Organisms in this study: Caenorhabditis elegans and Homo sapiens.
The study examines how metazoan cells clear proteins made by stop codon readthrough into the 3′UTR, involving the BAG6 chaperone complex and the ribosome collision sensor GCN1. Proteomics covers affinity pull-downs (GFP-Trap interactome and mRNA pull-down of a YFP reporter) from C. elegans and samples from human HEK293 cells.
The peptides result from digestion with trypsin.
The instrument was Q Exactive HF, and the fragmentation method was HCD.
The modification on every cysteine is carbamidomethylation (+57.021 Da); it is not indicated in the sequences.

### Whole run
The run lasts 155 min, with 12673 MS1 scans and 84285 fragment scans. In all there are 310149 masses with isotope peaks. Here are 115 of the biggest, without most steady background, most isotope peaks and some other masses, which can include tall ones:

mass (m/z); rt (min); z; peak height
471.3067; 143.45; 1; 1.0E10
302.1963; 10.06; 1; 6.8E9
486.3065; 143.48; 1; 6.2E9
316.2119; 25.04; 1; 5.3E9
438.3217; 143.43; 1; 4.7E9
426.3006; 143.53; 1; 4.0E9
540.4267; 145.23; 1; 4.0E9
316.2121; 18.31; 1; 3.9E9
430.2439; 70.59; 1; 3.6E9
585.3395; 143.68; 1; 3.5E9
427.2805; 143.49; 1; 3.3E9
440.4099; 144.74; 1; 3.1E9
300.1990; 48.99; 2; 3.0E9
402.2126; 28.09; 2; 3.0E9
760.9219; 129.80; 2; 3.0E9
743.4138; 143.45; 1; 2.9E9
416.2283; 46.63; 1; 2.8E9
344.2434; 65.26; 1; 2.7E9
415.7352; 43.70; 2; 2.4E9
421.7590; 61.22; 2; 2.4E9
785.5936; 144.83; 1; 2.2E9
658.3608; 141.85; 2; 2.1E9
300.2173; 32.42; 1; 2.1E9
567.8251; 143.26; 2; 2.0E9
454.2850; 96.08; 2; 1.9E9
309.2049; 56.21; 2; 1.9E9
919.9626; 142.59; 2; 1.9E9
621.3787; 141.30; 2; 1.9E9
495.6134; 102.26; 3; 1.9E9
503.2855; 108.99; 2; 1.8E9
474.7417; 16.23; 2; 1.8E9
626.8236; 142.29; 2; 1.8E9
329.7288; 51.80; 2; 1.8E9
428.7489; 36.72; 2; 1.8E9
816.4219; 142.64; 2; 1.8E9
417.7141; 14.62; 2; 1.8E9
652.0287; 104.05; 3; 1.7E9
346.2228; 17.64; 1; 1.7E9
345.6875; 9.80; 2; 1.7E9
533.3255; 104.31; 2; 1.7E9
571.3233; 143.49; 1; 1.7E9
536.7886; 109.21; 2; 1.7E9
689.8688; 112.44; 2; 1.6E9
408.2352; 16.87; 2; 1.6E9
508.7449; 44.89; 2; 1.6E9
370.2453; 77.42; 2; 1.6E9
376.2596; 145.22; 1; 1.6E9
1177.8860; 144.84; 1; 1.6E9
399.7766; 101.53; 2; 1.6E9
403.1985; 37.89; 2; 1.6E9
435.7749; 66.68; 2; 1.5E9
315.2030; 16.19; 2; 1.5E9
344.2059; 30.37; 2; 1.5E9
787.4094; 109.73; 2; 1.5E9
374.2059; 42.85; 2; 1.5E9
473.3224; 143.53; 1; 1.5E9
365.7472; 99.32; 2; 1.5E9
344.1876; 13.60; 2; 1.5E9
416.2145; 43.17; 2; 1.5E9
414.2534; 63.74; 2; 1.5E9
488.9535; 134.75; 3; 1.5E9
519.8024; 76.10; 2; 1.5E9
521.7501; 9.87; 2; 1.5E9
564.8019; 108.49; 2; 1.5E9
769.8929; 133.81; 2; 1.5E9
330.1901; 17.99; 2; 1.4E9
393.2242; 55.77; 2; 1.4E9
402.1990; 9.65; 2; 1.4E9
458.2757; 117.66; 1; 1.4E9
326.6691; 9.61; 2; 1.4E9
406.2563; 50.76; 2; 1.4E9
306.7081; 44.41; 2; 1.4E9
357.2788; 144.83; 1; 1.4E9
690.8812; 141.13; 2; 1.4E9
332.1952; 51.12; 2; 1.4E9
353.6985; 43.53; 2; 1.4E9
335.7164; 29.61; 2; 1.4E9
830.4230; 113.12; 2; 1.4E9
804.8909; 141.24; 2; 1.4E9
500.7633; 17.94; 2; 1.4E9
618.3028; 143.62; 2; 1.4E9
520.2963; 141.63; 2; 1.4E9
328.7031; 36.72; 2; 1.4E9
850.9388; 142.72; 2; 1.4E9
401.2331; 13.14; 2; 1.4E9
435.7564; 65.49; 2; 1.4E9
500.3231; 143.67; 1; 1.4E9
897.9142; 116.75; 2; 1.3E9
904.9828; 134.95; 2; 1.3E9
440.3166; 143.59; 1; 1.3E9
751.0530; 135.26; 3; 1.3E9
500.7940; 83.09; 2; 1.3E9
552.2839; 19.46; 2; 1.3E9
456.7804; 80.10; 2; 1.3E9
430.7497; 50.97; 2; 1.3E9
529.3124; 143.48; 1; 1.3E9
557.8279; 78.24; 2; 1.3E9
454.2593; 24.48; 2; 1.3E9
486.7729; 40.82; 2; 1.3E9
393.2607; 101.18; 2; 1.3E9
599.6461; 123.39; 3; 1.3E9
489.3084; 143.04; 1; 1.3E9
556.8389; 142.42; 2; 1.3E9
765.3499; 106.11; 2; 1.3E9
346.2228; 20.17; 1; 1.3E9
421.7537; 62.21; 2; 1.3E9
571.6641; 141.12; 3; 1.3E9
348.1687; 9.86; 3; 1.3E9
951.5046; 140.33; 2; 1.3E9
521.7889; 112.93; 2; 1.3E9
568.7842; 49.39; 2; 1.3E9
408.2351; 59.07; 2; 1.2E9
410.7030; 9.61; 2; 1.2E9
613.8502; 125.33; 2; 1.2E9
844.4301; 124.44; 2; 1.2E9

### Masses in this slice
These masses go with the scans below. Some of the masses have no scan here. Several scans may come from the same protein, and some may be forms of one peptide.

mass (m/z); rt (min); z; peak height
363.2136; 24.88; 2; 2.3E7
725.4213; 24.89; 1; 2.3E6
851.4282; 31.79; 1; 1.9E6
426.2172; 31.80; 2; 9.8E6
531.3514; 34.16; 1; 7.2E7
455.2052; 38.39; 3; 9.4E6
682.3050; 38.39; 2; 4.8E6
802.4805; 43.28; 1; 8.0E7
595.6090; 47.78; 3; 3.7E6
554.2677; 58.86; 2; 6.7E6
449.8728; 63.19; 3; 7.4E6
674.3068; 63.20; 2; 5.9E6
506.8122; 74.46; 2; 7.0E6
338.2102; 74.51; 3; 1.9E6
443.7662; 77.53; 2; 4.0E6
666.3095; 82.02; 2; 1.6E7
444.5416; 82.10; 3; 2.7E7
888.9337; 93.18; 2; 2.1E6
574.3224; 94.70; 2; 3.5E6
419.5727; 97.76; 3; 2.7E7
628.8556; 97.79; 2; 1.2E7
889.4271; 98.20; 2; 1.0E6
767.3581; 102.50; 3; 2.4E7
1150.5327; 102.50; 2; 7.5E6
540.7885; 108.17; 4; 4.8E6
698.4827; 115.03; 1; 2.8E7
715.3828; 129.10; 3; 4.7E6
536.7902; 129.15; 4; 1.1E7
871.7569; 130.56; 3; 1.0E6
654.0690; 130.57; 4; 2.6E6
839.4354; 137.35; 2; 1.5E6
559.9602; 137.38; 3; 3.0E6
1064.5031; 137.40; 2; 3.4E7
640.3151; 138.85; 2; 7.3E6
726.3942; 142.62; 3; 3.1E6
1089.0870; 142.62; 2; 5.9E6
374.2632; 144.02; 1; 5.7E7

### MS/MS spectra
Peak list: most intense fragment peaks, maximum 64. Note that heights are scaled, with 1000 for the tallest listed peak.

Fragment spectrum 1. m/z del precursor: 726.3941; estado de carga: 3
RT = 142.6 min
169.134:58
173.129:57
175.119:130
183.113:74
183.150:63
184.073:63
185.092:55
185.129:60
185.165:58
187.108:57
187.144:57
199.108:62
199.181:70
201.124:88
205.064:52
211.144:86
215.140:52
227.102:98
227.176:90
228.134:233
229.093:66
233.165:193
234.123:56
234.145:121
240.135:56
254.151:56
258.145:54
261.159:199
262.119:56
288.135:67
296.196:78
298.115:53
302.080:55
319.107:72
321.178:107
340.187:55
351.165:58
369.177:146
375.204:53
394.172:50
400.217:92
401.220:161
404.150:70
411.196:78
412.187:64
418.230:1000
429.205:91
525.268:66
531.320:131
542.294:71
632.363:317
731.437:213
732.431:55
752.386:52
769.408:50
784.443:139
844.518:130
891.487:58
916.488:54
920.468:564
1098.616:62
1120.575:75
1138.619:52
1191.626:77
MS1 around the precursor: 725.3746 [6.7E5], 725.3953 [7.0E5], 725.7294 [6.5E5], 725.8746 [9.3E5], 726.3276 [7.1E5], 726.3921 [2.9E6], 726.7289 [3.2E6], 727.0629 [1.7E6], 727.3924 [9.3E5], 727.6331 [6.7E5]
Peptide candidates:
1) INNSLLNFVNGM(+15.99)LVTLPSSK | 0.99
Source protein: Cytochrome b (ctb-1, P24890)
Explained peaks:
| m/z | ion |
|---|---|
| 418.230 | y4 |
| 632.363 | y6 |
| 228.134 | b2 |
| 731.437 | y7 |
| 531.320 | y5 |
| 844.518 | y8 |
| 234.145 | y2 |
| 321.178 | y3 |
| 400.217 | y4-H2O |
| 429.205 | b4 |
| 227.176 | LL internal |
| 201.124 | SL internal |
| 211.144 | LP internal |
| 411.196 | b4-H2O |
| 183.113 | SL-H2O internal |
| 319.107 | NGM(+15.99) internal |
| 542.294 | b5 |
| 199.181 | LL-CO internal |
| 525.268 | b5-NH3 |
| 229.093 | NN internal |
| 412.187 | b4-NH3 |
| 183.150 | LP-CO internal |
| 1098.616 | y11-CH4SO |
| 187.144 | TL-CO internal |
| 173.129 | SL-CO internal |
| 262.119 | NF internal |
| 234.123 | NF-CO internal |
| 185.092 | PS internal |
| 916.488 | b8 |
| 375.204 | LNF internal |
| 752.386 | b7-NH3 |
| 215.140 | TL internal |
| 205.064 | GM(+15.99) internal |

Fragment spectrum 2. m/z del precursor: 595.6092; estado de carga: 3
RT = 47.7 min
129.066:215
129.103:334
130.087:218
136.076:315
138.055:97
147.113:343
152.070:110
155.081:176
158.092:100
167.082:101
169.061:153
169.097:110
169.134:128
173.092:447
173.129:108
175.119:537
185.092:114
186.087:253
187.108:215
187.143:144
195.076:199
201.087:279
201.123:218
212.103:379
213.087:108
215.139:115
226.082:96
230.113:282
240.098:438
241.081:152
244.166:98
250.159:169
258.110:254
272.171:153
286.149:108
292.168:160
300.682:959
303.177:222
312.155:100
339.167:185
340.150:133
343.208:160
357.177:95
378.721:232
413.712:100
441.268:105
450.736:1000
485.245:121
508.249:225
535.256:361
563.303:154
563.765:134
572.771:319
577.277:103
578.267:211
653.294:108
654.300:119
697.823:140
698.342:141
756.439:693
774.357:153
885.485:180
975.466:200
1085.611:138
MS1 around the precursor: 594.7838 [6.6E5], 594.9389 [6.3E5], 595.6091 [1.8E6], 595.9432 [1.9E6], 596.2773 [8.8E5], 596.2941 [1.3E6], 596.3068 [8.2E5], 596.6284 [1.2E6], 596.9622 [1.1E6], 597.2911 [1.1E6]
Peptide candidates: none found

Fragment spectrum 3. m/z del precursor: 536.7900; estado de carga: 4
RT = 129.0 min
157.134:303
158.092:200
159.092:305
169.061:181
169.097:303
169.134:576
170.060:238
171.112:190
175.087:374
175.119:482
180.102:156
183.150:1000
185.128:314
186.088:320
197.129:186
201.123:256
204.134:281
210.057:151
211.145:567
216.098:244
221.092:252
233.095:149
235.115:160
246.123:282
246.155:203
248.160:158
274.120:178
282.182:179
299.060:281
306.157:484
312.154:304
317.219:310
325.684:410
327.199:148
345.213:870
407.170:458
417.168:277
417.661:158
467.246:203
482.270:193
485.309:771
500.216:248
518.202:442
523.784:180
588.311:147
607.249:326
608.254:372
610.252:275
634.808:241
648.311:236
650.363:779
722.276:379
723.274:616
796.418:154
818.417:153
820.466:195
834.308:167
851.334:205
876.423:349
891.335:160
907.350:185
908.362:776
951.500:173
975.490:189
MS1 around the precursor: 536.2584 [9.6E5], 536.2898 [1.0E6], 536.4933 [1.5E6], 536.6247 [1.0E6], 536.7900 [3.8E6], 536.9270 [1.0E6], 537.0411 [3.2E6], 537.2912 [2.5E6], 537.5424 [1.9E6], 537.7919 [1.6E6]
Peptide candidates:
1) LPLGQATIDHFMGLPAHPTK | 0.99
Source protein: glutamine synthetase (gln-6, O02225)
Explained peaks:
| m/z | ion |
|---|---|
| 183.150 | a2 |
| 345.213 | y3 |
| 650.363 | y6 |
| 211.145 | b2 |
| 306.157 | PAH internal |
| 325.684 | y6²⁺ |
| 820.466 | y8 |
| 482.270 | y4 |
| 523.784 | b10²⁺ |
| 282.182 | LPA internal |
| 951.500 | y9 |
| 248.160 | y2 |
| 796.418 | b15²⁺ |
| 818.417 | y15²⁺ |
| 327.199 | y3-H2O |
| 588.311 | b11-H2O²⁺ |

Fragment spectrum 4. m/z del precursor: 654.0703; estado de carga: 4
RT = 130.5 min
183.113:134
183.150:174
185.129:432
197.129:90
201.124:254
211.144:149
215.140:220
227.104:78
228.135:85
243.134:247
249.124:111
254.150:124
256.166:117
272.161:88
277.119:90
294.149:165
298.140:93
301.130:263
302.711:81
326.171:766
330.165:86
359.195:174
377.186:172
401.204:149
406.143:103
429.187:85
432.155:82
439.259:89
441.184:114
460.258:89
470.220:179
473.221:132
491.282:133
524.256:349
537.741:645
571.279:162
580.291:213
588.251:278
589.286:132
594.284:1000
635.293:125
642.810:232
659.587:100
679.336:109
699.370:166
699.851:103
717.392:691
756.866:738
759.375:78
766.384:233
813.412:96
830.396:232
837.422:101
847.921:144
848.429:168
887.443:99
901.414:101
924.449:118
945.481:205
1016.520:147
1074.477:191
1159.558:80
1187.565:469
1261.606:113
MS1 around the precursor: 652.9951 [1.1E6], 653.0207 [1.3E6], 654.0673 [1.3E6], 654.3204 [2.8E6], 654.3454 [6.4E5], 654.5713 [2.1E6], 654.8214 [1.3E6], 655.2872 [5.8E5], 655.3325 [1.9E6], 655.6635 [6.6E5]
Peptide candidates:
1) YHQHLHEELPLDLSALEFM(+15.99)M(+15.99)K | 0.99
Source protein: ABC transporter domain-containing protein (abcf-2, G5EFG4)
Explained peaks:
| m/z | ion |
|---|---|
| 594.284 | b9²⁺ |
| 326.171 | PLD internal |
| 756.866 | b12²⁺ |
| 537.741 | b8²⁺ |
| 1187.565 | b9 |
| 524.256 | y4-CH4SO |
| 588.251 | y4 |
| 301.130 | b2 |
| 766.384 | y6-CH4SO |
| 642.810 | b10²⁺ |
| 1074.477 | b8 |
| 377.186 | y3-CH4SO |
| 848.429 | b14-H2O²⁺ 13C |
| 294.149 | y2 |
| 401.204 | SALE internal |
| 847.921 | b14-H2O²⁺ |
| 473.221 | b7²⁺ |
| 254.150 | LSA-H2O internal |
| 924.449 | y8-CH4SO |
| 441.184 | y3 |
| 679.336 | b5 |
| 901.414 | y7 |
| 837.422 | y7-CH4SO |
| 813.412 | b13²⁺ |
| 277.119 | y2-NH3 |
| 439.259 | LPLD internal |
| 272.161 | LSA internal |
| 429.187 | b3 |

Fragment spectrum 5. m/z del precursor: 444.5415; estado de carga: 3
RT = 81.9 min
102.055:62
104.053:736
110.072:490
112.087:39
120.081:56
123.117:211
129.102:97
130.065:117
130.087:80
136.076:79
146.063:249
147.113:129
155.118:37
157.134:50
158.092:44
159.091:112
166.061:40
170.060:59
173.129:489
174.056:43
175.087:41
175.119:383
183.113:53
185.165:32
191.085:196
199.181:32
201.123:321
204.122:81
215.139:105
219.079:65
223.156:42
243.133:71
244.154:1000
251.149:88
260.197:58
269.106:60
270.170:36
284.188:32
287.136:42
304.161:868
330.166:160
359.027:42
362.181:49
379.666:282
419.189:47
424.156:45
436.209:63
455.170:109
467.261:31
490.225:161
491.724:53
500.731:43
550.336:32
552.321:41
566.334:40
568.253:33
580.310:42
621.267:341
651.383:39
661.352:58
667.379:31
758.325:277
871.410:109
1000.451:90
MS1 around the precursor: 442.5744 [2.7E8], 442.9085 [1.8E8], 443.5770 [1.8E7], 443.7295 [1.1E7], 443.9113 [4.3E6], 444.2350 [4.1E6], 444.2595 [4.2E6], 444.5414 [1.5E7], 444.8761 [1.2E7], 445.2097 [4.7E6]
Peptide candidates:
1) MSLELHMADER | 0.99
Source protein: NADH dehydrogenase [ubiquinone] 1 beta subcomplex subunit 6 (ndub-6, Q23597)
Explained peaks:
| m/z | ion |
|---|---|
| 304.161 | y2 |
| 104.053 | immonium M |
| 110.072 | immonium H |
| 173.129 | SL-CO internal |
| 175.119 | y1 |
| 621.267 | y5 |
| 201.123 | SL internal |
| 379.666 | y6²⁺ |
| 758.325 | y6 |
| 191.085 | a2 |
| 490.225 | y4 |
| 330.166 | SLE internal |
| 871.410 | y7 |
| 455.170 | HMAD internal |
| 215.139 | LE-CO internal |
| 1000.451 | y8 |
| 251.149 | LH internal |
| 243.133 | LE internal |
| 219.079 | b2 |
| 436.209 | y7²⁺ |
| 102.055 | immonium E |
| 269.106 | HM internal |
| 183.113 | SL-H2O internal |
| 491.724 | y8-H2O²⁺ |
| 419.189 | y3 |
| 158.092 | y1-NH3 |
| 500.731 | y8²⁺ |
| 223.156 | LH-CO internal |
| 287.136 | y2-NH3 |
| 112.087 | immonium R-NH3 |

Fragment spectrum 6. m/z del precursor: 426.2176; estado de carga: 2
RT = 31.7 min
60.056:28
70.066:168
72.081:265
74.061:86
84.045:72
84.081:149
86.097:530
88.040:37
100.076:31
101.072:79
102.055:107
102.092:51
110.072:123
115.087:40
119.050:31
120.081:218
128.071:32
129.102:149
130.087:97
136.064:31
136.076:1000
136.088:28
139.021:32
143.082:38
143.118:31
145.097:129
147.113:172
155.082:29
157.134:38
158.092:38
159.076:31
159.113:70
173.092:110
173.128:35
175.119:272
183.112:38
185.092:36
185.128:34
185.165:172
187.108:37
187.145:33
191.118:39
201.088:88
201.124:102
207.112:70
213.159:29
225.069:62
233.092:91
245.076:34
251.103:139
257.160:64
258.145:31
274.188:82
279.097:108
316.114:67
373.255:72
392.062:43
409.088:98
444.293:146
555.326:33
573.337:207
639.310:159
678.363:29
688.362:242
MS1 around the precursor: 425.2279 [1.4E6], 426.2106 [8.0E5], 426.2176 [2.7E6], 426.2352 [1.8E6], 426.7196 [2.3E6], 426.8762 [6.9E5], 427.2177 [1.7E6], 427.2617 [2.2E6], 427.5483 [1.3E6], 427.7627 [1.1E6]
Peptide candidates:
1) YDEAVVR | 0.99
Source protein: Eukaryotic translation initiation factor 3 subunit K (eif-3.K, Q9XUP3)
Explained peaks:
| m/z | ion |
|---|---|
| 136.076 | immonium Y |
| 175.119 | y1 |
| 72.081 | immonium V |
| 688.362 | y6 |
| 573.337 | y5 |
| 444.293 | y4 |
| 251.103 | a2 |
| 279.097 | b2 |
| 102.055 | immonium E |
| 274.188 | y2 |
| 373.255 | y3 |
| 84.045 | immonium E-H2O |
| 316.114 | DEA internal |
| 257.160 | y2-NH3 |
| 158.092 | y1-NH3 |
| 88.040 | immonium D |
| 555.326 | y5-H2O |

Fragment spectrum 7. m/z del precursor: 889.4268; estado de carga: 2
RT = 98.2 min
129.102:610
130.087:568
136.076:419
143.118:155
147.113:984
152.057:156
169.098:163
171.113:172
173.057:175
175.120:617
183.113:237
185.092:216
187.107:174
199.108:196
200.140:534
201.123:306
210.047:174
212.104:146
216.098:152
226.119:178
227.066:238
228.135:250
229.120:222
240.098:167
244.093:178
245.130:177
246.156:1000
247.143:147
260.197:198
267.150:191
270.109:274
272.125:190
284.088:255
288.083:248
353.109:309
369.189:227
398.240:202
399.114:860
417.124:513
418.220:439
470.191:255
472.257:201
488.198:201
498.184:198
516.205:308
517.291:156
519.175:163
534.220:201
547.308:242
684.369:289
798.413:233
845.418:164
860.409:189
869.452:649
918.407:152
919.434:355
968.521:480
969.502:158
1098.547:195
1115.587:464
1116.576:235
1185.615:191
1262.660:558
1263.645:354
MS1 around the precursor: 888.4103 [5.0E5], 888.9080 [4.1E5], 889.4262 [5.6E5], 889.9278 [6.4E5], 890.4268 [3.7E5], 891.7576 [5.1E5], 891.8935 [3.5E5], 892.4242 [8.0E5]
Peptide candidates:
1) EN(+0.98)GDVFFVANHEGTIK | 0.90
Source protein: Eukaryotic translation initiation factor 3 subunit K (eif-3.K, Q9XUP3)
Explained peaks:
| m/z | ion |
|---|---|
| 147.113 | y1 |
| 399.114 | b4-H2O |
| 869.452 | y8 |
| 129.102 | y1-H2O |
| 130.087 | y1-NH3 |
| 1262.660 | y11 |
| 417.124 | b4 |
| 968.521 | y9 |
| 1115.587 | y10 |
| 684.369 | y6 |
| 284.088 | b3-H2O |
| 288.083 | N(+0.98)GD internal |
| 547.308 | y5 |
| 227.066 | b2-H2O |
| 798.413 | y7 |
| 498.184 | b5-H2O |
| 260.197 | y2 |
| 272.125 | GDV internal |

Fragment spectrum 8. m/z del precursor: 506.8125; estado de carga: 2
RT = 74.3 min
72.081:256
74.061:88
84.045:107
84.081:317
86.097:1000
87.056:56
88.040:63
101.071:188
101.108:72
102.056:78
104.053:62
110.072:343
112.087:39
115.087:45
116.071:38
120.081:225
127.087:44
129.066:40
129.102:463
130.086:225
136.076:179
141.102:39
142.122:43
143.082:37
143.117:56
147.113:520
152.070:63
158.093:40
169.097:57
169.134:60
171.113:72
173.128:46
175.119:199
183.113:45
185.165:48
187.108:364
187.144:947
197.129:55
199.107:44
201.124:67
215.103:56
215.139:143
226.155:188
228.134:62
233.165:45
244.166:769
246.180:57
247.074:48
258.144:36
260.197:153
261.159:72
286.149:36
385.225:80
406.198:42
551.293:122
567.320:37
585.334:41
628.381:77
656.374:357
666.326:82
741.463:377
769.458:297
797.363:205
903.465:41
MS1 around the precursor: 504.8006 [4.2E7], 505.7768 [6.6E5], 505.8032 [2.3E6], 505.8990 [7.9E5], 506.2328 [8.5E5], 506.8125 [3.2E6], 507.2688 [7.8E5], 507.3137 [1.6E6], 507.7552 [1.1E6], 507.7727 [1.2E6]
Peptide candidates:
1) RLDISALPK | 0.98
Source protein: Galectin (lec-5, G5EFI4)
Explained peaks:
| m/z | ion |
|---|---|
| 86.097 | immonium L/I |
| 244.166 | y2 |
| 147.113 | y1 |
| 129.102 | y1-H2O |
| 741.463 | a7 |
| 656.374 | b6 |
| 84.081 | immonium K-NH3 |
| 769.458 | b7 |
| 130.086 | y1-NH3 |
| 226.155 | y2-H2O |
| 628.381 | a6 |
| 101.108 | immonium K |
| 88.040 | immonium D |
| 585.334 | b5 |
| 112.087 | immonium R-NH3 |
| 567.320 | b5-H2O |

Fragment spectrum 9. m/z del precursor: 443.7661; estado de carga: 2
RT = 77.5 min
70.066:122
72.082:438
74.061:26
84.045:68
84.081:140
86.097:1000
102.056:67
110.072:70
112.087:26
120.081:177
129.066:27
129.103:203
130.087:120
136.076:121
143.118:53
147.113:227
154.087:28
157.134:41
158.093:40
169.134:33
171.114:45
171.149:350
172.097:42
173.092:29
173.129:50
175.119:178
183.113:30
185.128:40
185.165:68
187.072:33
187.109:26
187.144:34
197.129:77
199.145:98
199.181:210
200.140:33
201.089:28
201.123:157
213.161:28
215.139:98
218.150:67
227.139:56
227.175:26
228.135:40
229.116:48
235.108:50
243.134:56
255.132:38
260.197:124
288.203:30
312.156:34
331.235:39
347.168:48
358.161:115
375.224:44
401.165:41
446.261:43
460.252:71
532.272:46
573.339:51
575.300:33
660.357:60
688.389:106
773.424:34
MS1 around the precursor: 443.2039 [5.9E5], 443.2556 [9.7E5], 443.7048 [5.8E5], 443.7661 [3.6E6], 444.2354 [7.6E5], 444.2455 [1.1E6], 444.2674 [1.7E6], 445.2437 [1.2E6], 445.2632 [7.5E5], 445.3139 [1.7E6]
Peptide candidates:
1) VVLEDLAK | 0.99
Source protein: Phosphotransferase (hxk-1, Q19440)
Explained peaks:
| m/z | ion |
|---|---|
| 86.097 | immonium L/I |
| 72.082 | immonium V |
| 171.149 | a2 |
| 147.113 | y1 |
| 129.103 | y1-H2O |
| 201.123 | y2-NH3 |
| 84.081 | immonium K-NH3 |
| 130.087 | y1-NH3 |
| 358.161 | LED internal |
| 688.389 | y6 |
| 199.145 | b2 |
| 215.139 | LE-CO internal |
| 185.165 | VL-CO internal |
| 84.045 | immonium E-H2O |
| 218.150 | y2 |
| 102.056 | immonium E |
| 243.134 | LE internal |
| 229.116 | DL internal |
| 446.261 | y4 |
| 157.134 | LA-CO internal |
| 185.128 | LA internal |
| 331.235 | y3 |
| 200.140 | y2-H2O |
| 575.300 | y5 |
| 213.161 | VL internal |

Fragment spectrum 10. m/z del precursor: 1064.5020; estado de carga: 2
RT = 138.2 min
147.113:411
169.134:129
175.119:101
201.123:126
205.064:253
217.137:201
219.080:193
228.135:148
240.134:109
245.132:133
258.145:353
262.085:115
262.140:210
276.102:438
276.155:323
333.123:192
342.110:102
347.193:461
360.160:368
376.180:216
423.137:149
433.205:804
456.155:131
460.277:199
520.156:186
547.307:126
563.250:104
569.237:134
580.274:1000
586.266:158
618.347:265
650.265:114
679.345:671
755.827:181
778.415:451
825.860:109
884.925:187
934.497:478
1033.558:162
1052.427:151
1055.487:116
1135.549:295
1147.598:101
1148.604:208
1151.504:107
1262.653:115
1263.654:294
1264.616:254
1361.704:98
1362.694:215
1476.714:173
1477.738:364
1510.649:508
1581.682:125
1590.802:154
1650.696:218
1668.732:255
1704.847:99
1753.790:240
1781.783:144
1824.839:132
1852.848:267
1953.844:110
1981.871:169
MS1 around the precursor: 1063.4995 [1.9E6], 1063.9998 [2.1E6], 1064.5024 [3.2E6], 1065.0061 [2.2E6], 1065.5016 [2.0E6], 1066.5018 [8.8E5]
Peptide candidates:
1) LMDVYERLDEMDASLAEK | 0.99
Source protein: ABC transporter domain-containing protein (abcf-2, G5EFG4)
Explained peaks:
| m/z | ion |
|---|---|
| 1510.649 | b12 |
| 347.193 | y3 |
| 147.113 | y1 |
| 360.160 | b3 |
| 258.145 | y2-H2O |
| 276.155 | y2 |
| 1135.549 | b9 |
| 1852.848 | b16 |
| 618.347 | y6 |
| 1668.732 | b14 |
| 1650.696 | b14-H2O |
| 217.137 | a2 |
| 460.277 | y4 |
| 884.925 | y15²⁺ |
| 755.827 | b12²⁺ |
| 1981.871 | b17 |
| 1781.783 | b15 |
| 245.132 | b2 |
| 1824.839 | a16 |
| 547.307 | y5 |
| 1581.682 | b13 |
| 1055.487 | precursor-H2O²⁺ |
| 825.860 | b14-H2O²⁺ |
Further peaks fit a co-eluting peptide: GM(+15.99)AM(+15.99)NLDVDNVGVVVFGNDK (2+, m/z 1063.50): b2 205.064, y2 262.140, b3 276.102, y3 376.180, b4 423.137, y4 433.205, y5 580.274, b6 650.265, y6 679.345, y7 778.415, y9 934.497, y13 1361.704

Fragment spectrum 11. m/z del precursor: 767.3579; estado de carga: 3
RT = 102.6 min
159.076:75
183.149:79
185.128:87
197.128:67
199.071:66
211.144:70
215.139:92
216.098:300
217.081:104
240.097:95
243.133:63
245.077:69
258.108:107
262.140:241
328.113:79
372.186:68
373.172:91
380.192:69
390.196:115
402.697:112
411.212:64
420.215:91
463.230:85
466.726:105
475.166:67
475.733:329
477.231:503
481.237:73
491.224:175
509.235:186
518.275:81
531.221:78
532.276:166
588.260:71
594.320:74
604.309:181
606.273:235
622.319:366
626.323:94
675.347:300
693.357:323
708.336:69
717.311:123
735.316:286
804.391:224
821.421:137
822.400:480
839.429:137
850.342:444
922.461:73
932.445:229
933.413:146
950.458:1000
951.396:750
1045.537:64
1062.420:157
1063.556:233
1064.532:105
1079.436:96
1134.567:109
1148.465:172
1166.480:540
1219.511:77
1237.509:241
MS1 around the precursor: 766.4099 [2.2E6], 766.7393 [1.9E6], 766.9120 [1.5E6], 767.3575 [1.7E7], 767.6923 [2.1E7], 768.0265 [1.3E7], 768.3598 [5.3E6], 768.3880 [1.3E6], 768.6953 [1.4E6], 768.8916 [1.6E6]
Peptide candidates:
1) ELEHLAEQLASQTDEESQDK | 0.99
Source protein: ABC transporter domain-containing protein (abcf-2, G5EFG4)
Explained peaks:
| m/z | ion |
|---|---|
| 950.458 | b8 |
| 951.396 | y8 |
| 1166.480 | y10 |
| 477.231 | y4 |
| 822.400 | b7 |
| 850.342 | y7 |
| 622.319 | b5 |
| 475.733 | b8²⁺ |
| 693.357 | b6 |
| 216.098 | SQ internal |
| 735.316 | y6 |
| 1237.509 | y11 |
| 262.140 | y2 |
| 606.273 | y5 |
| 932.445 | b8-H2O |
| 804.391 | b7-H2O |
| 509.235 | b4 |
| 604.309 | b5-H2O |
| 491.224 | b4-H2O |
| 1148.465 | y10-H2O |
| 532.276 | b9²⁺ |
| 1062.420 | y9-NH3 |
| 717.311 | y6-H2O |
| 390.196 | y3 |
| 402.697 | b7-H2O²⁺ |
| 258.108 | EQ internal |
| 466.726 | b8-H2O²⁺ |
| 217.081 | TD internal |
| 240.097 | EQ-H2O internal |
| 215.139 | a2 |
| 373.172 | y3-NH3 |
| 185.128 | LA internal |
| 531.221 | y9-H2O²⁺ |
| 1219.511 | y11-H2O |
| 159.076 | AS internal |
| 594.320 | a5 |
| 481.237 | a4 |
| 922.461 | a8 |
| 588.260 | y5-H2O |
| 380.192 | LEH internal |
| 245.077 | DE internal |
| 372.186 | y3-H2O |
| 475.166 | TDEE internal |
| 199.071 | TD-H2O internal |
| 1045.537 | b9-H2O |
| 243.133 | b2 |

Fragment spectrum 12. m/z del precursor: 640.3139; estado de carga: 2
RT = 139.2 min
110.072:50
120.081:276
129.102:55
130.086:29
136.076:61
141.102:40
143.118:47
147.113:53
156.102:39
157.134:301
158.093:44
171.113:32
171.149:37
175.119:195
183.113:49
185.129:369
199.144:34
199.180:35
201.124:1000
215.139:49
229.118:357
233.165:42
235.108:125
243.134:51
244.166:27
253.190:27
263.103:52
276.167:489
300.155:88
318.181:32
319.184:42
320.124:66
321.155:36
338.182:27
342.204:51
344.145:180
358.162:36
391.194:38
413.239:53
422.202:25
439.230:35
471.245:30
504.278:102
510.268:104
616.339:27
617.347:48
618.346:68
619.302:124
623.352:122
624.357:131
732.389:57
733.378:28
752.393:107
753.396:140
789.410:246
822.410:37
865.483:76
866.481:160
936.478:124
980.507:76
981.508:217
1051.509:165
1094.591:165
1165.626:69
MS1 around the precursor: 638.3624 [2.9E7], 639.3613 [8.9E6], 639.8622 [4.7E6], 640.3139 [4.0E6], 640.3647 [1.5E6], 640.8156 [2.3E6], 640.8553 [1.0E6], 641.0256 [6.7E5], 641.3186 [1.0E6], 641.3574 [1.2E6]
Peptide candidates:
1) DIDFGIDLDTR | 0.99
Source protein: ABC transporter domain-containing protein (abcf-2, G5EFG4)
Explained peaks:
| m/z | ion |
|---|---|
| 201.124 | a2 |
| 276.167 | y2 |
| 229.118 | b2 |
| 120.081 | immonium F |
| 789.410 | y7 |
| 175.119 | y1 |
| 344.145 | b3 |
| 1051.509 | y9 |
| 235.108 | DF-CO internal |
| 936.478 | y8 |
| 619.302 | y5 |
| 504.278 | y4 |
| 320.124 | DFG internal |
| 732.389 | y6 |
| 263.103 | DF internal |
| 342.204 | IDL internal |
| 143.118 | GI-CO internal |
| 158.093 | y1-NH3 |
| 391.194 | y3 |
| 171.113 | GI internal |
| 318.181 | FGI internal |
Further peaks fit a co-eluting peptide: LALDIEIATYR (2+, m/z 639.36): b2 185.129, y2 338.182, b4 413.239, y3 439.230, y4 510.268, y5 623.352, y6 752.393, y7 865.483, y8 980.507

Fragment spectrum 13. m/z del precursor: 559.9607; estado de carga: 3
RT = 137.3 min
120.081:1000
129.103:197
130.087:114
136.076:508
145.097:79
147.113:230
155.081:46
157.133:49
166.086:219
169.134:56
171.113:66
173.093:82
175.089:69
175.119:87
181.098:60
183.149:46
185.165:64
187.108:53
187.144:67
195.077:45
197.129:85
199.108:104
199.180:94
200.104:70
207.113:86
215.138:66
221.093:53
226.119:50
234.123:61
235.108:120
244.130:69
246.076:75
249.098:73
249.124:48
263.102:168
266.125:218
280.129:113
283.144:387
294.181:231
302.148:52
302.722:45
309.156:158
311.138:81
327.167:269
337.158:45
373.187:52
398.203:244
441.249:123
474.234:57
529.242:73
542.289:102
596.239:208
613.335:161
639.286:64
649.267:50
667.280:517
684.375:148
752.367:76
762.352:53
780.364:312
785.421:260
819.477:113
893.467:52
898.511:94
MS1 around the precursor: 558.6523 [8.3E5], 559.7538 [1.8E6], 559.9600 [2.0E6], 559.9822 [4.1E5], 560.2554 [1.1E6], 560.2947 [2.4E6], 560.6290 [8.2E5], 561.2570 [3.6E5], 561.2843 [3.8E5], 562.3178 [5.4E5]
Peptide candidates:
1) HQAGSDALLTAATFFK | 0.99
Source protein: CCR4-NOT transcription complex subunit 7 (ccf-1, Q17345)
Explained peaks:
| m/z | ion |
|---|---|
| 120.081 | immonium F |
| 667.280 | b7 |
| 780.364 | b8 |
| 785.421 | y7 |
| 294.181 | y2 |
| 147.113 | y1 |
| 266.125 | b2 |
| 596.239 | b6 |
| 129.103 | y1-H2O |
| 613.335 | y5 |
| 684.375 | y6 |
| 441.249 | y3 |
| 130.087 | y1-NH3 |
| 898.511 | y8 |
| 197.129 | LT-H2O internal |
| 173.093 | TA internal |
| 145.097 | TA-CO internal |
| 752.367 | a8 |
| 249.098 | b2-NH3 |
| 200.104 | QA internal |
| 244.130 | TAA internal |
| 187.144 | LT-CO internal |
| 215.138 | LT internal |
| 639.286 | a7 |
| 762.352 | b8-H2O |
| 649.267 | b7-H2O |
| 226.119 | TAA-H2O internal |
| 249.124 | TF internal |
| 155.081 | TA-H2O internal |
| 337.158 | b3 |

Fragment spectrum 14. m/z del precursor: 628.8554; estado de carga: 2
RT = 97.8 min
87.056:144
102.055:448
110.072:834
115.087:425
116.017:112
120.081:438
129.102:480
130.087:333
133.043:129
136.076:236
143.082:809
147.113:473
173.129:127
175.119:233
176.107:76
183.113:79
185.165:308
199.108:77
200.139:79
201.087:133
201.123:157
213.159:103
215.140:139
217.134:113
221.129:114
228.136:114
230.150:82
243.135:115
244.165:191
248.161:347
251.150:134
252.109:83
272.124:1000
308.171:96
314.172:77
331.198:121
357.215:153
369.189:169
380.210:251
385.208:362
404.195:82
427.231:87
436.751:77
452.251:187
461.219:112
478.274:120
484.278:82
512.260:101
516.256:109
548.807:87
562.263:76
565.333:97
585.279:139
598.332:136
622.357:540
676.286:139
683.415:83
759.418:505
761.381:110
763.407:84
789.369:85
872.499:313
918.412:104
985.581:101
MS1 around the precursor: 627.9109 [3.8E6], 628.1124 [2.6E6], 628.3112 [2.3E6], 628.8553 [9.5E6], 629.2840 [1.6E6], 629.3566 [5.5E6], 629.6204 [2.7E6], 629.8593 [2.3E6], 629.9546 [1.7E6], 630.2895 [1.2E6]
Peptide candidates:
1) AAEILHGLGFTK | 0.99
Source protein: ABC transporter domain-containing protein (abcf-2, G5EFG4)
Explained peaks:
| m/z | ion |
|---|---|
| 272.124 | b3 |
| 110.072 | immonium H |
| 143.082 | b2 |
| 622.357 | y6 |
| 759.418 | y7 |
| 129.102 | y1-H2O |
| 147.113 | y1 |
| 102.055 | immonium E |
| 120.081 | immonium F |
| 115.087 | a2 |
| 385.208 | b4 |
| 248.161 | y2 |
| 130.087 | y1-NH3 |
| 872.499 | y8 |
| 380.210 | y7²⁺ |
| 452.251 | y4 |
| 357.215 | a4 |
| 215.140 | EI-CO internal |
| 251.150 | LH internal |
| 201.087 | AE internal |
| 243.135 | EI internal |
| 228.136 | GLG internal |
| 985.581 | y9 |
| 565.333 | y5 |
| 308.171 | LHG internal |
| 548.807 | y10-H2O²⁺ |
| 230.150 | y2-H2O |
| 314.172 | AEI internal |
| 436.751 | y8²⁺ |

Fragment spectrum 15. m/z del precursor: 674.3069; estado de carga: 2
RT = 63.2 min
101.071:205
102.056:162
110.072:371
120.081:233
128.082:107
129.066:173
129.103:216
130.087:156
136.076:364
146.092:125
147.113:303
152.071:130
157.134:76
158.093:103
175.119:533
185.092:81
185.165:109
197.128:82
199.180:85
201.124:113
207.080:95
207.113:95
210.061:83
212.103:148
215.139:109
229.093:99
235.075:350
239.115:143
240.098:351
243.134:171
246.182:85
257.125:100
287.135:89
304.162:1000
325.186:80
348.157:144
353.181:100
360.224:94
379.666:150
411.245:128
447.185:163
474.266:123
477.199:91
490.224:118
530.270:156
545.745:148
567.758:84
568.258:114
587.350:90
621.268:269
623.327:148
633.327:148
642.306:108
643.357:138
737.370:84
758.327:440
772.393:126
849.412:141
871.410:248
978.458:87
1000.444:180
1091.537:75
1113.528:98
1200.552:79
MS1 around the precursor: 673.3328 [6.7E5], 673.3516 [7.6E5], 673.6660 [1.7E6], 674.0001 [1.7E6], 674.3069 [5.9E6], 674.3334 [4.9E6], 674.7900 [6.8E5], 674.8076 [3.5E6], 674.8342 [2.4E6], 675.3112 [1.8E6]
Relative to scan 5, this peptide measures about 16.00 Da heavier. Recurring here: scan 5's y1, y2, y4, y5, y6, y6²⁺, y7 and y8. Shifted by that mass: that scan's b2 to 235.075.
Peptide candidates:
1) M(+15.99)SLELHMADER | 0.99
Source protein: NADH dehydrogenase [ubiquinone] 1 beta subcomplex subunit 6 (ndub-6, Q23597)
Explained peaks:
| m/z | ion |
|---|---|
| 304.162 | y2 |
| 175.119 | y1 |
| 758.327 | y6 |
| 110.072 | immonium H |
| 235.075 | b2 |
| 621.268 | y5 |
| 871.410 | y7 |
| 1000.444 | y8 |
| 243.134 | LE internal |
| 102.056 | immonium E |
| 379.666 | y6²⁺ |
| 348.157 | b3 |
| 490.224 | y4 |
| 201.124 | SL internal |
| 215.139 | LE-CO internal |
| 642.306 | precursor-CH4SO²⁺ |
| 158.093 | y1-NH3 |
| 1113.528 | y9 |
| 207.080 | a2 |
| 477.199 | b4 |
| 287.135 | y2-NH3 |
| 1200.552 | y10 |
Further peaks fit a co-eluting peptide: QQLEDM(+15.99)LNNVK (2+, m/z 674.33): y1 147.113, y2 246.182, b2 257.125, y3 360.224, y4 474.266, y5 587.350, y7 849.412, y8 978.458, y9 1091.537

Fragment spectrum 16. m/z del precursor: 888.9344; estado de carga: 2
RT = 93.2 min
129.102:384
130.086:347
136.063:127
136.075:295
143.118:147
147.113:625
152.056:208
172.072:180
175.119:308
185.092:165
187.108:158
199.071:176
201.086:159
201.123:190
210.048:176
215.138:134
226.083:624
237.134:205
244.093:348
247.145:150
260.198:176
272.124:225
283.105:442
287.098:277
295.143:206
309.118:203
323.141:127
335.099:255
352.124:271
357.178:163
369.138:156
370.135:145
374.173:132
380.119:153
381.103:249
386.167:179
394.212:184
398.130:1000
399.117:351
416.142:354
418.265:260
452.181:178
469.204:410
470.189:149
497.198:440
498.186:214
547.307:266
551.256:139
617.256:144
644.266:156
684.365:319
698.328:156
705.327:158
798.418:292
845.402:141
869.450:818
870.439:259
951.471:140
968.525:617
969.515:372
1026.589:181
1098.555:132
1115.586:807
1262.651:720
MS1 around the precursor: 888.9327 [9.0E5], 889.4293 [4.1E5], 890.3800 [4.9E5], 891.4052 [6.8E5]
Compared with scan 7, the neutral mass is about 0.98 Da lighter. The peaks in common include that scan's y2, y5, y6, y7, y8, y9, y10 and y11. Moved by the same mass: that scan's b4 to 416.142.
Peptide candidates:
1) ENGDVFFVANHEGTIK | 0.99
Source protein: Eukaryotic translation initiation factor 3 subunit K (eif-3.K, Q9XUP3)
Explained peaks:
| m/z | ion |
|---|---|
| 398.130 | b4-H2O |
| 869.450 | y8 |
| 1115.586 | y10 |
| 1262.651 | y11 |
| 147.113 | y1 |
| 226.083 | b2-H2O |
| 968.525 | y9 |
| 283.105 | b3-H2O |
| 497.198 | b5-H2O |
| 129.102 | y1-H2O |
| 416.142 | b4 |
| 399.117 | b4-NH3 |
| 244.093 | b2 |
| 130.086 | y1-NH3 |
| 684.365 | y6 |
| 798.418 | y7 |
| 287.098 | NGD internal |
| 547.307 | y5 |
| 418.265 | y4 |
| 272.124 | GDV internal |
| 498.186 | b5-NH3 |
| 295.143 | FF internal |
| 394.212 | VFF internal |
| 172.072 | NG internal |
| 386.167 | NGDV internal |
| 260.198 | y2 |
| 644.266 | b6-H2O |
| 247.145 | VF internal |
| 215.138 | TI internal |
| 1098.555 | y10-NH3 |

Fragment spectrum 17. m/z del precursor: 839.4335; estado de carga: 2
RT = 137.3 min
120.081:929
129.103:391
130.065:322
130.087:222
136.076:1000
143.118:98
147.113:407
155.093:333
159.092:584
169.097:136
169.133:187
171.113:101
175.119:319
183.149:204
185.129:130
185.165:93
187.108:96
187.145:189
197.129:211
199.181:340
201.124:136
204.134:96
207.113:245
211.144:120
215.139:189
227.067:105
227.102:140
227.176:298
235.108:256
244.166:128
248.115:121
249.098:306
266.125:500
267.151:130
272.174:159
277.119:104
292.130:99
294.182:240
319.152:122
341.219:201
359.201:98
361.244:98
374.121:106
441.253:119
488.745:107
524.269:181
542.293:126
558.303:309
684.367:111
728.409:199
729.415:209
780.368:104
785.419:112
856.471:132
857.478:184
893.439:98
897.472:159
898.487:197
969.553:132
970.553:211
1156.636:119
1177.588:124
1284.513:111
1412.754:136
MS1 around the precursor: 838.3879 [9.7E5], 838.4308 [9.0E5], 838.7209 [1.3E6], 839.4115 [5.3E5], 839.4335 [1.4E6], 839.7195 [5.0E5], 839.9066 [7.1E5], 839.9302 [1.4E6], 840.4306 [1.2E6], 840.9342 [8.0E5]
Same neutral mass as scan 13, in a different charge state and at about the same time. Recurring here: scan 13's b2, b8, y1, y2, y3, y6 and y7.
Peptide candidates:
1) HQAGSDALLTAATFFK | 0.99
Source protein: CCR4-NOT transcription complex subunit 7 (ccf-1, Q17345)
Explained peaks:
| m/z | ion |
|---|---|
| 120.081 | immonium F |
| 266.125 | b2 |
| 147.113 | y1 |
| 129.103 | y1-H2O |
| 249.098 | b2-NH3 |
| 294.182 | y2 |
| 130.087 | y1-NH3 |
| 898.487 | y8 |
| 524.269 | b11-H2O²⁺ |
| 1412.754 | y14 |
| 542.293 | y4 |
| 319.152 | b3-H2O |
| 248.115 | b2-H2O |
| 441.253 | y3 |
| 785.419 | y7 |
| 684.367 | y6 |
| 488.745 | b10-H2O²⁺ |
| 780.368 | b8 |
| 893.439 | b9 |

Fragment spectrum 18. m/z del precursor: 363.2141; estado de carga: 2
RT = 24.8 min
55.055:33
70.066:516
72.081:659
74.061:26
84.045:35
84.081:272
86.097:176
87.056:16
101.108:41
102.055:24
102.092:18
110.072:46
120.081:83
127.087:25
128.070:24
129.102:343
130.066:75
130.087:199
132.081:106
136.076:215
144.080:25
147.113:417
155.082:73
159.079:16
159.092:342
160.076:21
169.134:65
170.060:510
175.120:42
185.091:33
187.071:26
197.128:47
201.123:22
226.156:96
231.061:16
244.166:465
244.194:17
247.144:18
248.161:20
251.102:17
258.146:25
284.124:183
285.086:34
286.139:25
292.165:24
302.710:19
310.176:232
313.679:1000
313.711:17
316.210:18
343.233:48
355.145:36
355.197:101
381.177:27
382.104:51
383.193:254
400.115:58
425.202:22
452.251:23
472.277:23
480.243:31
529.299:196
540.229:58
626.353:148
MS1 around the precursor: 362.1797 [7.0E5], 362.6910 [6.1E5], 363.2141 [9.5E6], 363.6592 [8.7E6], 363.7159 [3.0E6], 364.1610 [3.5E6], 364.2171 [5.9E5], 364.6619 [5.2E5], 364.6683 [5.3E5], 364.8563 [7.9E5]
Peptide candidates:
1) VPGEVPK | 0.95
Source protein: Eukaryotic translation initiation factor 3 subunit K (eif-3.K, Q9XUP3)
Explained peaks:
| m/z | ion |
|---|---|
| 313.679 | y6²⁺ |
| 72.081 | immonium V |
| 70.066 | immonium P |
| 244.166 | y2 |
| 147.113 | y1 |
| 129.102 | y1-H2O |
| 84.081 | immonium K-NH3 |
| 383.193 | b4 |
| 130.087 | y1-NH3 |
| 529.299 | y5 |
| 284.124 | PGE internal |
| 626.353 | y6 |
| 355.197 | a4 |
| 226.156 | a3 |
| 155.082 | PG internal |
| 169.134 | a2 |
| 343.233 | y3 |
| 197.128 | b2 |
| 101.108 | immonium K |
| 84.045 | immonium E-H2O |
| 480.243 | PGEVP internal |
| 187.071 | GE internal |
| 286.139 | GEV internal |
| 127.087 | PG-CO internal |
| 102.055 | immonium E |
| 472.277 | y4 |

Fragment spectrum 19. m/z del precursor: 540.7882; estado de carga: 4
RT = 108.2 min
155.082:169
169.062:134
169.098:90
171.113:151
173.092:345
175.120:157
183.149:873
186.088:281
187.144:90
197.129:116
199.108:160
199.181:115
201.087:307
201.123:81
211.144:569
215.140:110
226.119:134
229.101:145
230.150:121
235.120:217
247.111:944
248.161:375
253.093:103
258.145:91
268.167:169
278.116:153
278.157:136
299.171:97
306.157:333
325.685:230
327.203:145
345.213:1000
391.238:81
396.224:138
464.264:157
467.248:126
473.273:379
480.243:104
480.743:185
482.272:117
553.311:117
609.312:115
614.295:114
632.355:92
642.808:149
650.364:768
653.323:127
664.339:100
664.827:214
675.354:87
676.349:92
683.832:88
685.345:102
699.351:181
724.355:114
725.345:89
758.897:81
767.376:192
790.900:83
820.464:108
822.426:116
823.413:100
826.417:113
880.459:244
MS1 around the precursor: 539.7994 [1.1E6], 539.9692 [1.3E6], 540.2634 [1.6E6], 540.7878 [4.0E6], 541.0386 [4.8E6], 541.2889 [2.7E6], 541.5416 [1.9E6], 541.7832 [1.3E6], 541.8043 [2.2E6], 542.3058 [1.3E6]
Relative to scan 3, the neutral mass is about 15.99 Da heavier. The peaks in common include that scan's b2, y2, y3, y4, y6, y6²⁺ and y8. Moved by the same mass, divided by the ion's charge: scan 3's y15²⁺ to 826.417.
Peptide candidates:
1) LPLGQATIDHFM(+15.99)GLPAHPTK | 0.99
Source protein: glutamine synthetase (gln-6, O02225)
Explained peaks:
| m/z | ion |
|---|---|
| 345.213 | y3 |
| 183.149 | a2 |
| 650.364 | y6 |
| 211.144 | b2 |
| 248.161 | y2 |
| 306.157 | PAH internal |
| 325.685 | y6²⁺ |
| 699.351 | b13²⁺ |
| 268.167 | PLG internal |
| 464.264 | y4-H2O |
| 327.203 | y3-H2O |
| 396.224 | PLGQ internal |
| 230.150 | y2-H2O |
| 553.311 | y5 |
| 482.272 | y4 |
| 826.417 | y15²⁺ |
| 820.464 | y8 |
| 299.171 | LGQ internal |
| 632.355 | y6-H2O |
| 683.832 | y12²⁺ |
| 790.900 | y14²⁺ |
| 758.897 | y14-CH4SO²⁺ |

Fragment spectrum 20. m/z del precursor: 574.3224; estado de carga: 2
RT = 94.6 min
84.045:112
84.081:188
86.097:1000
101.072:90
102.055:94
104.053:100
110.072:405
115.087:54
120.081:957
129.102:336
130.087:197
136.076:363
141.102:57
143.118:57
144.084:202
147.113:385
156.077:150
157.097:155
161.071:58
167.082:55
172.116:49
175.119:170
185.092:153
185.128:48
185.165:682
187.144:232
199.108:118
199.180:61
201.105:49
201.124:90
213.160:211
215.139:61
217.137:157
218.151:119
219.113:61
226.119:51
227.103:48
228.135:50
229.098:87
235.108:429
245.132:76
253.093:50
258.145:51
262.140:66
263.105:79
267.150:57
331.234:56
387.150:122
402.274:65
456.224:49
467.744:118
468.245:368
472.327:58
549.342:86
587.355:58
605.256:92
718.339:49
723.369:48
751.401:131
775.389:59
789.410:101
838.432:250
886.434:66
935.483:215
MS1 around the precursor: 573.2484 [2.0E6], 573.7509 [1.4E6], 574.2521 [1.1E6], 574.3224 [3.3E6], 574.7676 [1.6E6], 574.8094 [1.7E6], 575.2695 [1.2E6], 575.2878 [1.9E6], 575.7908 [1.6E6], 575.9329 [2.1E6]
Peptide candidates:
1) VLPSSDFALAK | 0.99
Source protein: Eukaryotic translation initiation factor 3 subunit K (eif-3.K, Q9XUP3)
Explained peaks:
| m/z | ion |
|---|---|
| 86.097 | immonium L/I |
| 120.081 | immonium F |
| 185.165 | a2 |
| 235.108 | DF-CO internal |
| 147.113 | y1 |
| 468.245 | y9²⁺ |
| 129.102 | y1-H2O |
| 838.432 | y8 |
| 935.483 | y9 |
| 213.160 | b2 |
| 130.087 | y1-NH3 |
| 84.081 | immonium K-NH3 |
| 157.097 | PS-CO internal |
| 185.092 | PS internal |
| 751.401 | y7 |
| 387.150 | PSSD internal |
| 218.151 | y2 |
| 605.256 | PSSDFA internal |
| 201.124 | y2-NH3 |
| 549.342 | y5 |
| 263.105 | DF internal |
| 402.274 | y4 |
| 219.113 | FA internal |
| 331.234 | y3 |
| 167.082 | PS-H2O internal |
| 185.128 | AL internal |

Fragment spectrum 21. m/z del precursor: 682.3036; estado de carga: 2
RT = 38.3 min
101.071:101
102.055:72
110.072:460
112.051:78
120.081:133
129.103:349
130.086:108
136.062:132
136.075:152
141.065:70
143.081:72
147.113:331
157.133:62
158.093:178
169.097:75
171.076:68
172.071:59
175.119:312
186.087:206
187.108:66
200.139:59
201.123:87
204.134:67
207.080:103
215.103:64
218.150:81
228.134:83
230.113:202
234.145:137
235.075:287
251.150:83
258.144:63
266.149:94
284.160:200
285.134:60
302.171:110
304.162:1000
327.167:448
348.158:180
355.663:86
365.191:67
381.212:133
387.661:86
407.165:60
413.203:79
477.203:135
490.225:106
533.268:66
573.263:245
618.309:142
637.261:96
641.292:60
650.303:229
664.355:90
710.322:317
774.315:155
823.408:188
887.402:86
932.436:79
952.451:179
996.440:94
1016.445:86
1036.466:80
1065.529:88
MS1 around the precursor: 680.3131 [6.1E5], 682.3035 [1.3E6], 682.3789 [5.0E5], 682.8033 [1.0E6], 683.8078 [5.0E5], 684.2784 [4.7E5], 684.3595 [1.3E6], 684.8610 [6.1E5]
Against scan 15, this peptide measures about 15.99 Da heavier. Recurring here: scan 15's b2, b3, b4, y1, y2 and y4. Shifted by that mass, divided by the ion's charge: that scan's y5 to 637.261, y6 to 774.315, y6²⁺ to 387.661, y7 to 887.402, y8 to 1016.445.
Peptide candidates:
1) M(+15.99)SLELHM(+15.99)ADER | 0.99
Source protein: NADH dehydrogenase [ubiquinone] 1 beta subcomplex subunit 6 (ndub-6, Q23597)
Explained peaks:
| m/z | ion |
|---|---|
| 304.162 | y2 |
| 110.072 | immonium H |
| 710.322 | y6-CH4SO |
| 175.119 | y1 |
| 235.075 | b2 |
| 573.263 | y5-CH4SO |
| 650.303 | precursor-CH4SO²⁺ |
| 284.160 | b3-CH4SO |
| 823.408 | y7-CH4SO |
| 348.158 | b3 |
| 952.451 | y8-CH4SO |
| 158.093 | y1-NH3 |
| 774.315 | y6 |
| 477.203 | b4 |
| 490.225 | y4 |
| 207.080 | a2 |
| 637.261 | y5 |
| 996.440 | b9-CH4SO |
| 1065.529 | y9-CH4SO |
| 387.661 | y6²⁺ |
| 355.663 | y6-CH4SO²⁺ |
| 887.402 | y7 |
| 1016.445 | y8 |
| 413.203 | b4-CH4SO |
| 102.055 | immonium E |
| 171.076 | b2-CH4SO |

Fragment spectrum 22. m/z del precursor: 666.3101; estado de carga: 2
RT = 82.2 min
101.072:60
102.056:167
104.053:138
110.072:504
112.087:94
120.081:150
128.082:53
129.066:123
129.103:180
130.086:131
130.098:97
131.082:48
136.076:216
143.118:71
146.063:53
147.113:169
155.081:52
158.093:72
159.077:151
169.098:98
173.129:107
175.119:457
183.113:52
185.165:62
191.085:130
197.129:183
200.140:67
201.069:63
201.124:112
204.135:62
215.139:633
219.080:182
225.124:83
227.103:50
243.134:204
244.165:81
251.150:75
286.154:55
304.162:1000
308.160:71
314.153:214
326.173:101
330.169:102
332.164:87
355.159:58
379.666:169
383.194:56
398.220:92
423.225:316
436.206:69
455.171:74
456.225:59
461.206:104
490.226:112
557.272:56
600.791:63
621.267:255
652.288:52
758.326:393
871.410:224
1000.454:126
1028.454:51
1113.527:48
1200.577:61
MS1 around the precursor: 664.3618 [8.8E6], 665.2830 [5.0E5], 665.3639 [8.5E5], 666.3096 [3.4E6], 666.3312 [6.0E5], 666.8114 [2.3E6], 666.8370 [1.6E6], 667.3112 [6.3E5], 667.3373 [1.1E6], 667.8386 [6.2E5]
Same neutral mass as scan 5, at another charge and at about the same time. Recurring here: scan 5's y2, y4, y5, y6, y6²⁺, y7, y7²⁺ and y8.
Peptide candidates:
1) MSLELHMADER | 0.99
Source protein: NADH dehydrogenase [ubiquinone] 1 beta subcomplex subunit 6 (ndub-6, Q23597)
Explained peaks:
| m/z | ion |
|---|---|
| 304.162 | y2 |
| 215.139 | LE-CO internal |
| 110.072 | immonium H |
| 175.119 | y1 |
| 758.326 | y6 |
| 621.267 | y5 |
| 871.410 | y7 |
| 314.153 | b3-H2O |
| 243.134 | LE internal |
| 219.080 | b2 |
| 379.666 | y6²⁺ |
| 102.056 | immonium E |
| 104.053 | immonium M |
| 191.085 | a2 |
| 1000.454 | y8 |
| 201.124 | SL internal |
| 490.226 | y4 |
| 173.129 | SL-CO internal |
| 461.206 | b4 |
| 330.169 | SLE internal |
| 112.087 | immonium R-NH3 |
| 332.164 | b3 |
| 225.124 | LE-H2O internal |
| 251.150 | LH internal |
| 455.171 | HMAD internal |
| 158.093 | y1-NH3 |
| 436.206 | y7²⁺ |
| 201.069 | b2-H2O |
| 600.791 | y10²⁺ |
| 1200.577 | y10 |
| 557.272 | y9²⁺ |
| 286.154 | y2-H2O |
| 183.113 | SL-H2O internal |
| 1028.454 | b9 |
| 1113.527 | y9 |

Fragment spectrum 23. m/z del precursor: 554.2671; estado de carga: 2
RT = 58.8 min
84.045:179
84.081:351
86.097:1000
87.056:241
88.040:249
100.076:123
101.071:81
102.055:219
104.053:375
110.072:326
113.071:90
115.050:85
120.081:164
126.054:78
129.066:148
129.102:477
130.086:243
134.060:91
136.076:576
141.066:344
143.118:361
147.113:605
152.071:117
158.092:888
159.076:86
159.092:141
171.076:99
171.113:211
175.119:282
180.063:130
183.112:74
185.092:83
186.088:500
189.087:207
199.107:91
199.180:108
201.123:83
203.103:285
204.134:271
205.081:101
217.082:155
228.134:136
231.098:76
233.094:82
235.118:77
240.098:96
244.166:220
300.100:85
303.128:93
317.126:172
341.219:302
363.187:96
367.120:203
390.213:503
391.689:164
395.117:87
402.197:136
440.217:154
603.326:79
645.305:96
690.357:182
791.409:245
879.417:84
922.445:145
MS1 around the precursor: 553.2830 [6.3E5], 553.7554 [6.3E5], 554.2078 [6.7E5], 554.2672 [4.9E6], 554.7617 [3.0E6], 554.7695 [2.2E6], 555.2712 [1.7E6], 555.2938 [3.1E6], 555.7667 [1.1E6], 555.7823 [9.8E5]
Peptide candidates:
1) NAMTSNVWGK | 0.99
Source protein: Galectin (lec-5, G5EFI4)
Explained peaks:
| m/z | ion |
|---|---|
| 158.092 | a2 |
| 147.113 | y1 |
| 390.213 | y3 |
| 186.088 | b2 |
| 129.102 | y1-H2O |
| 104.053 | immonium M |
| 84.081 | immonium K-NH3 |
| 204.134 | y2 |
| 791.409 | y7 |
| 130.086 | y1-NH3 |
| 87.056 | a1 |
| 690.357 | y6 |
| 317.126 | b3 |
| 922.445 | y8 |
| 159.092 | immonium W |
| 402.197 | TSNV internal |
| 303.128 | TSN internal |
| 300.100 | b3-NH3 |
| 603.326 | y5 |

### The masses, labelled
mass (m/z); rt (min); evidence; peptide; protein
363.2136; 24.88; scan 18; VPGEVPK; eif-3.K
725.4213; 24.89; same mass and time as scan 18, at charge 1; VPGEVPK; eif-3.K
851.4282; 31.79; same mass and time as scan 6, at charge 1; YDEAVVR; eif-3.K
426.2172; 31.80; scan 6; YDEAVVR; eif-3.K
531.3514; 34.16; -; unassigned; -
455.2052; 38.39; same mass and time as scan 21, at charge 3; M(+15.99)SLELHM(+15.99)ADER; ndub-6
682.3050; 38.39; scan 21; M(+15.99)SLELHM(+15.99)ADER; ndub-6
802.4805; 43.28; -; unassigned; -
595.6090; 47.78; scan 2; unassigned; -
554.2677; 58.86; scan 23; NAMTSNVWGK; lec-5
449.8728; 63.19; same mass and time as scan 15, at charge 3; M(+15.99)SLELHMADER; ndub-6
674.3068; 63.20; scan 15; M(+15.99)SLELHMADER; ndub-6
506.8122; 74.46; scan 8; RLDISALPK; lec-5
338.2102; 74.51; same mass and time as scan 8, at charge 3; RLDISALPK; lec-5
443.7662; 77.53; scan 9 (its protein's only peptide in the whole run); VVLEDLAK; hxk-1 (rests on one peptide)
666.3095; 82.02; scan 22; MSLELHMADER; ndub-6
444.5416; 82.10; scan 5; MSLELHMADER; ndub-6
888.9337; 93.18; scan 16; ENGDVFFVANHEGTIK; eif-3.K
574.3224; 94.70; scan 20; VLPSSDFALAK; eif-3.K
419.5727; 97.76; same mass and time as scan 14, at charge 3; AAEILHGLGFTK; abcf-2
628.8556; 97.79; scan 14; AAEILHGLGFTK; abcf-2
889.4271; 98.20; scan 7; EN(+0.98)GDVFFVANHEGTIK; eif-3.K
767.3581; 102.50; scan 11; ELEHLAEQLASQTDEESQDK; abcf-2
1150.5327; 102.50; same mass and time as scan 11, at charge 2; ELEHLAEQLASQTDEESQDK; abcf-2
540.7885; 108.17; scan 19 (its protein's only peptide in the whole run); LPLGQATIDHFM(+15.99)GLPAHPTK; gln-6 (rests on one peptide)
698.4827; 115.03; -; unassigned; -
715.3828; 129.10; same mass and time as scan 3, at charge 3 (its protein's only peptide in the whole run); LPLGQATIDHFMGLPAHPTK; gln-6 (rests on one peptide)
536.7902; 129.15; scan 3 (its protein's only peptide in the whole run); LPLGQATIDHFMGLPAHPTK; gln-6 (rests on one peptide)
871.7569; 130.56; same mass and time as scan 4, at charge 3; YHQHLHEELPLDLSALEFM(+15.99)M(+15.99)K; abcf-2
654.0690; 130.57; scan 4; YHQHLHEELPLDLSALEFM(+15.99)M(+15.99)K; abcf-2
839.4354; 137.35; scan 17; HQAGSDALLTAATFFK; ccf-1
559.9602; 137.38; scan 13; HQAGSDALLTAATFFK; ccf-1
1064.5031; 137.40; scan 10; LMDVYERLDEMDASLAEK; abcf-2
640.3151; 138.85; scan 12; DIDFGIDLDTR; abcf-2
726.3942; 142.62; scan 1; INNSLLNFVNGM(+15.99)LVTLPSSK; ctb-1
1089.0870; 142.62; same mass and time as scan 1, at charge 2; INNSLLNFVNGM(+15.99)LVTLPSSK; ctb-1
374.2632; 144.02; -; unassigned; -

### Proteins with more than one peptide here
- Scans 4, 10, 11, 12 and 14: 5 peptides of ABC transporter domain-containing protein (abcf-2, G5EFG4). These scans cover residues 167-204, 206-217, 413-423 and 463-483 of its 622 residues.
- Scans 6, 7, 16, 18 and 20: 4 peptides of Eukaryotic translation initiation factor 3 subunit K (eif-3.K, Q9XUP3). These scans cover residues 60-66, 75-85, 136-142 and 199-214 of its 240 residues.
- Scans 8 and 23: 2 peptides of Galectin (lec-5, G5EFI4). These scans cover residues 197-205 and 236-245 of its 314 residues.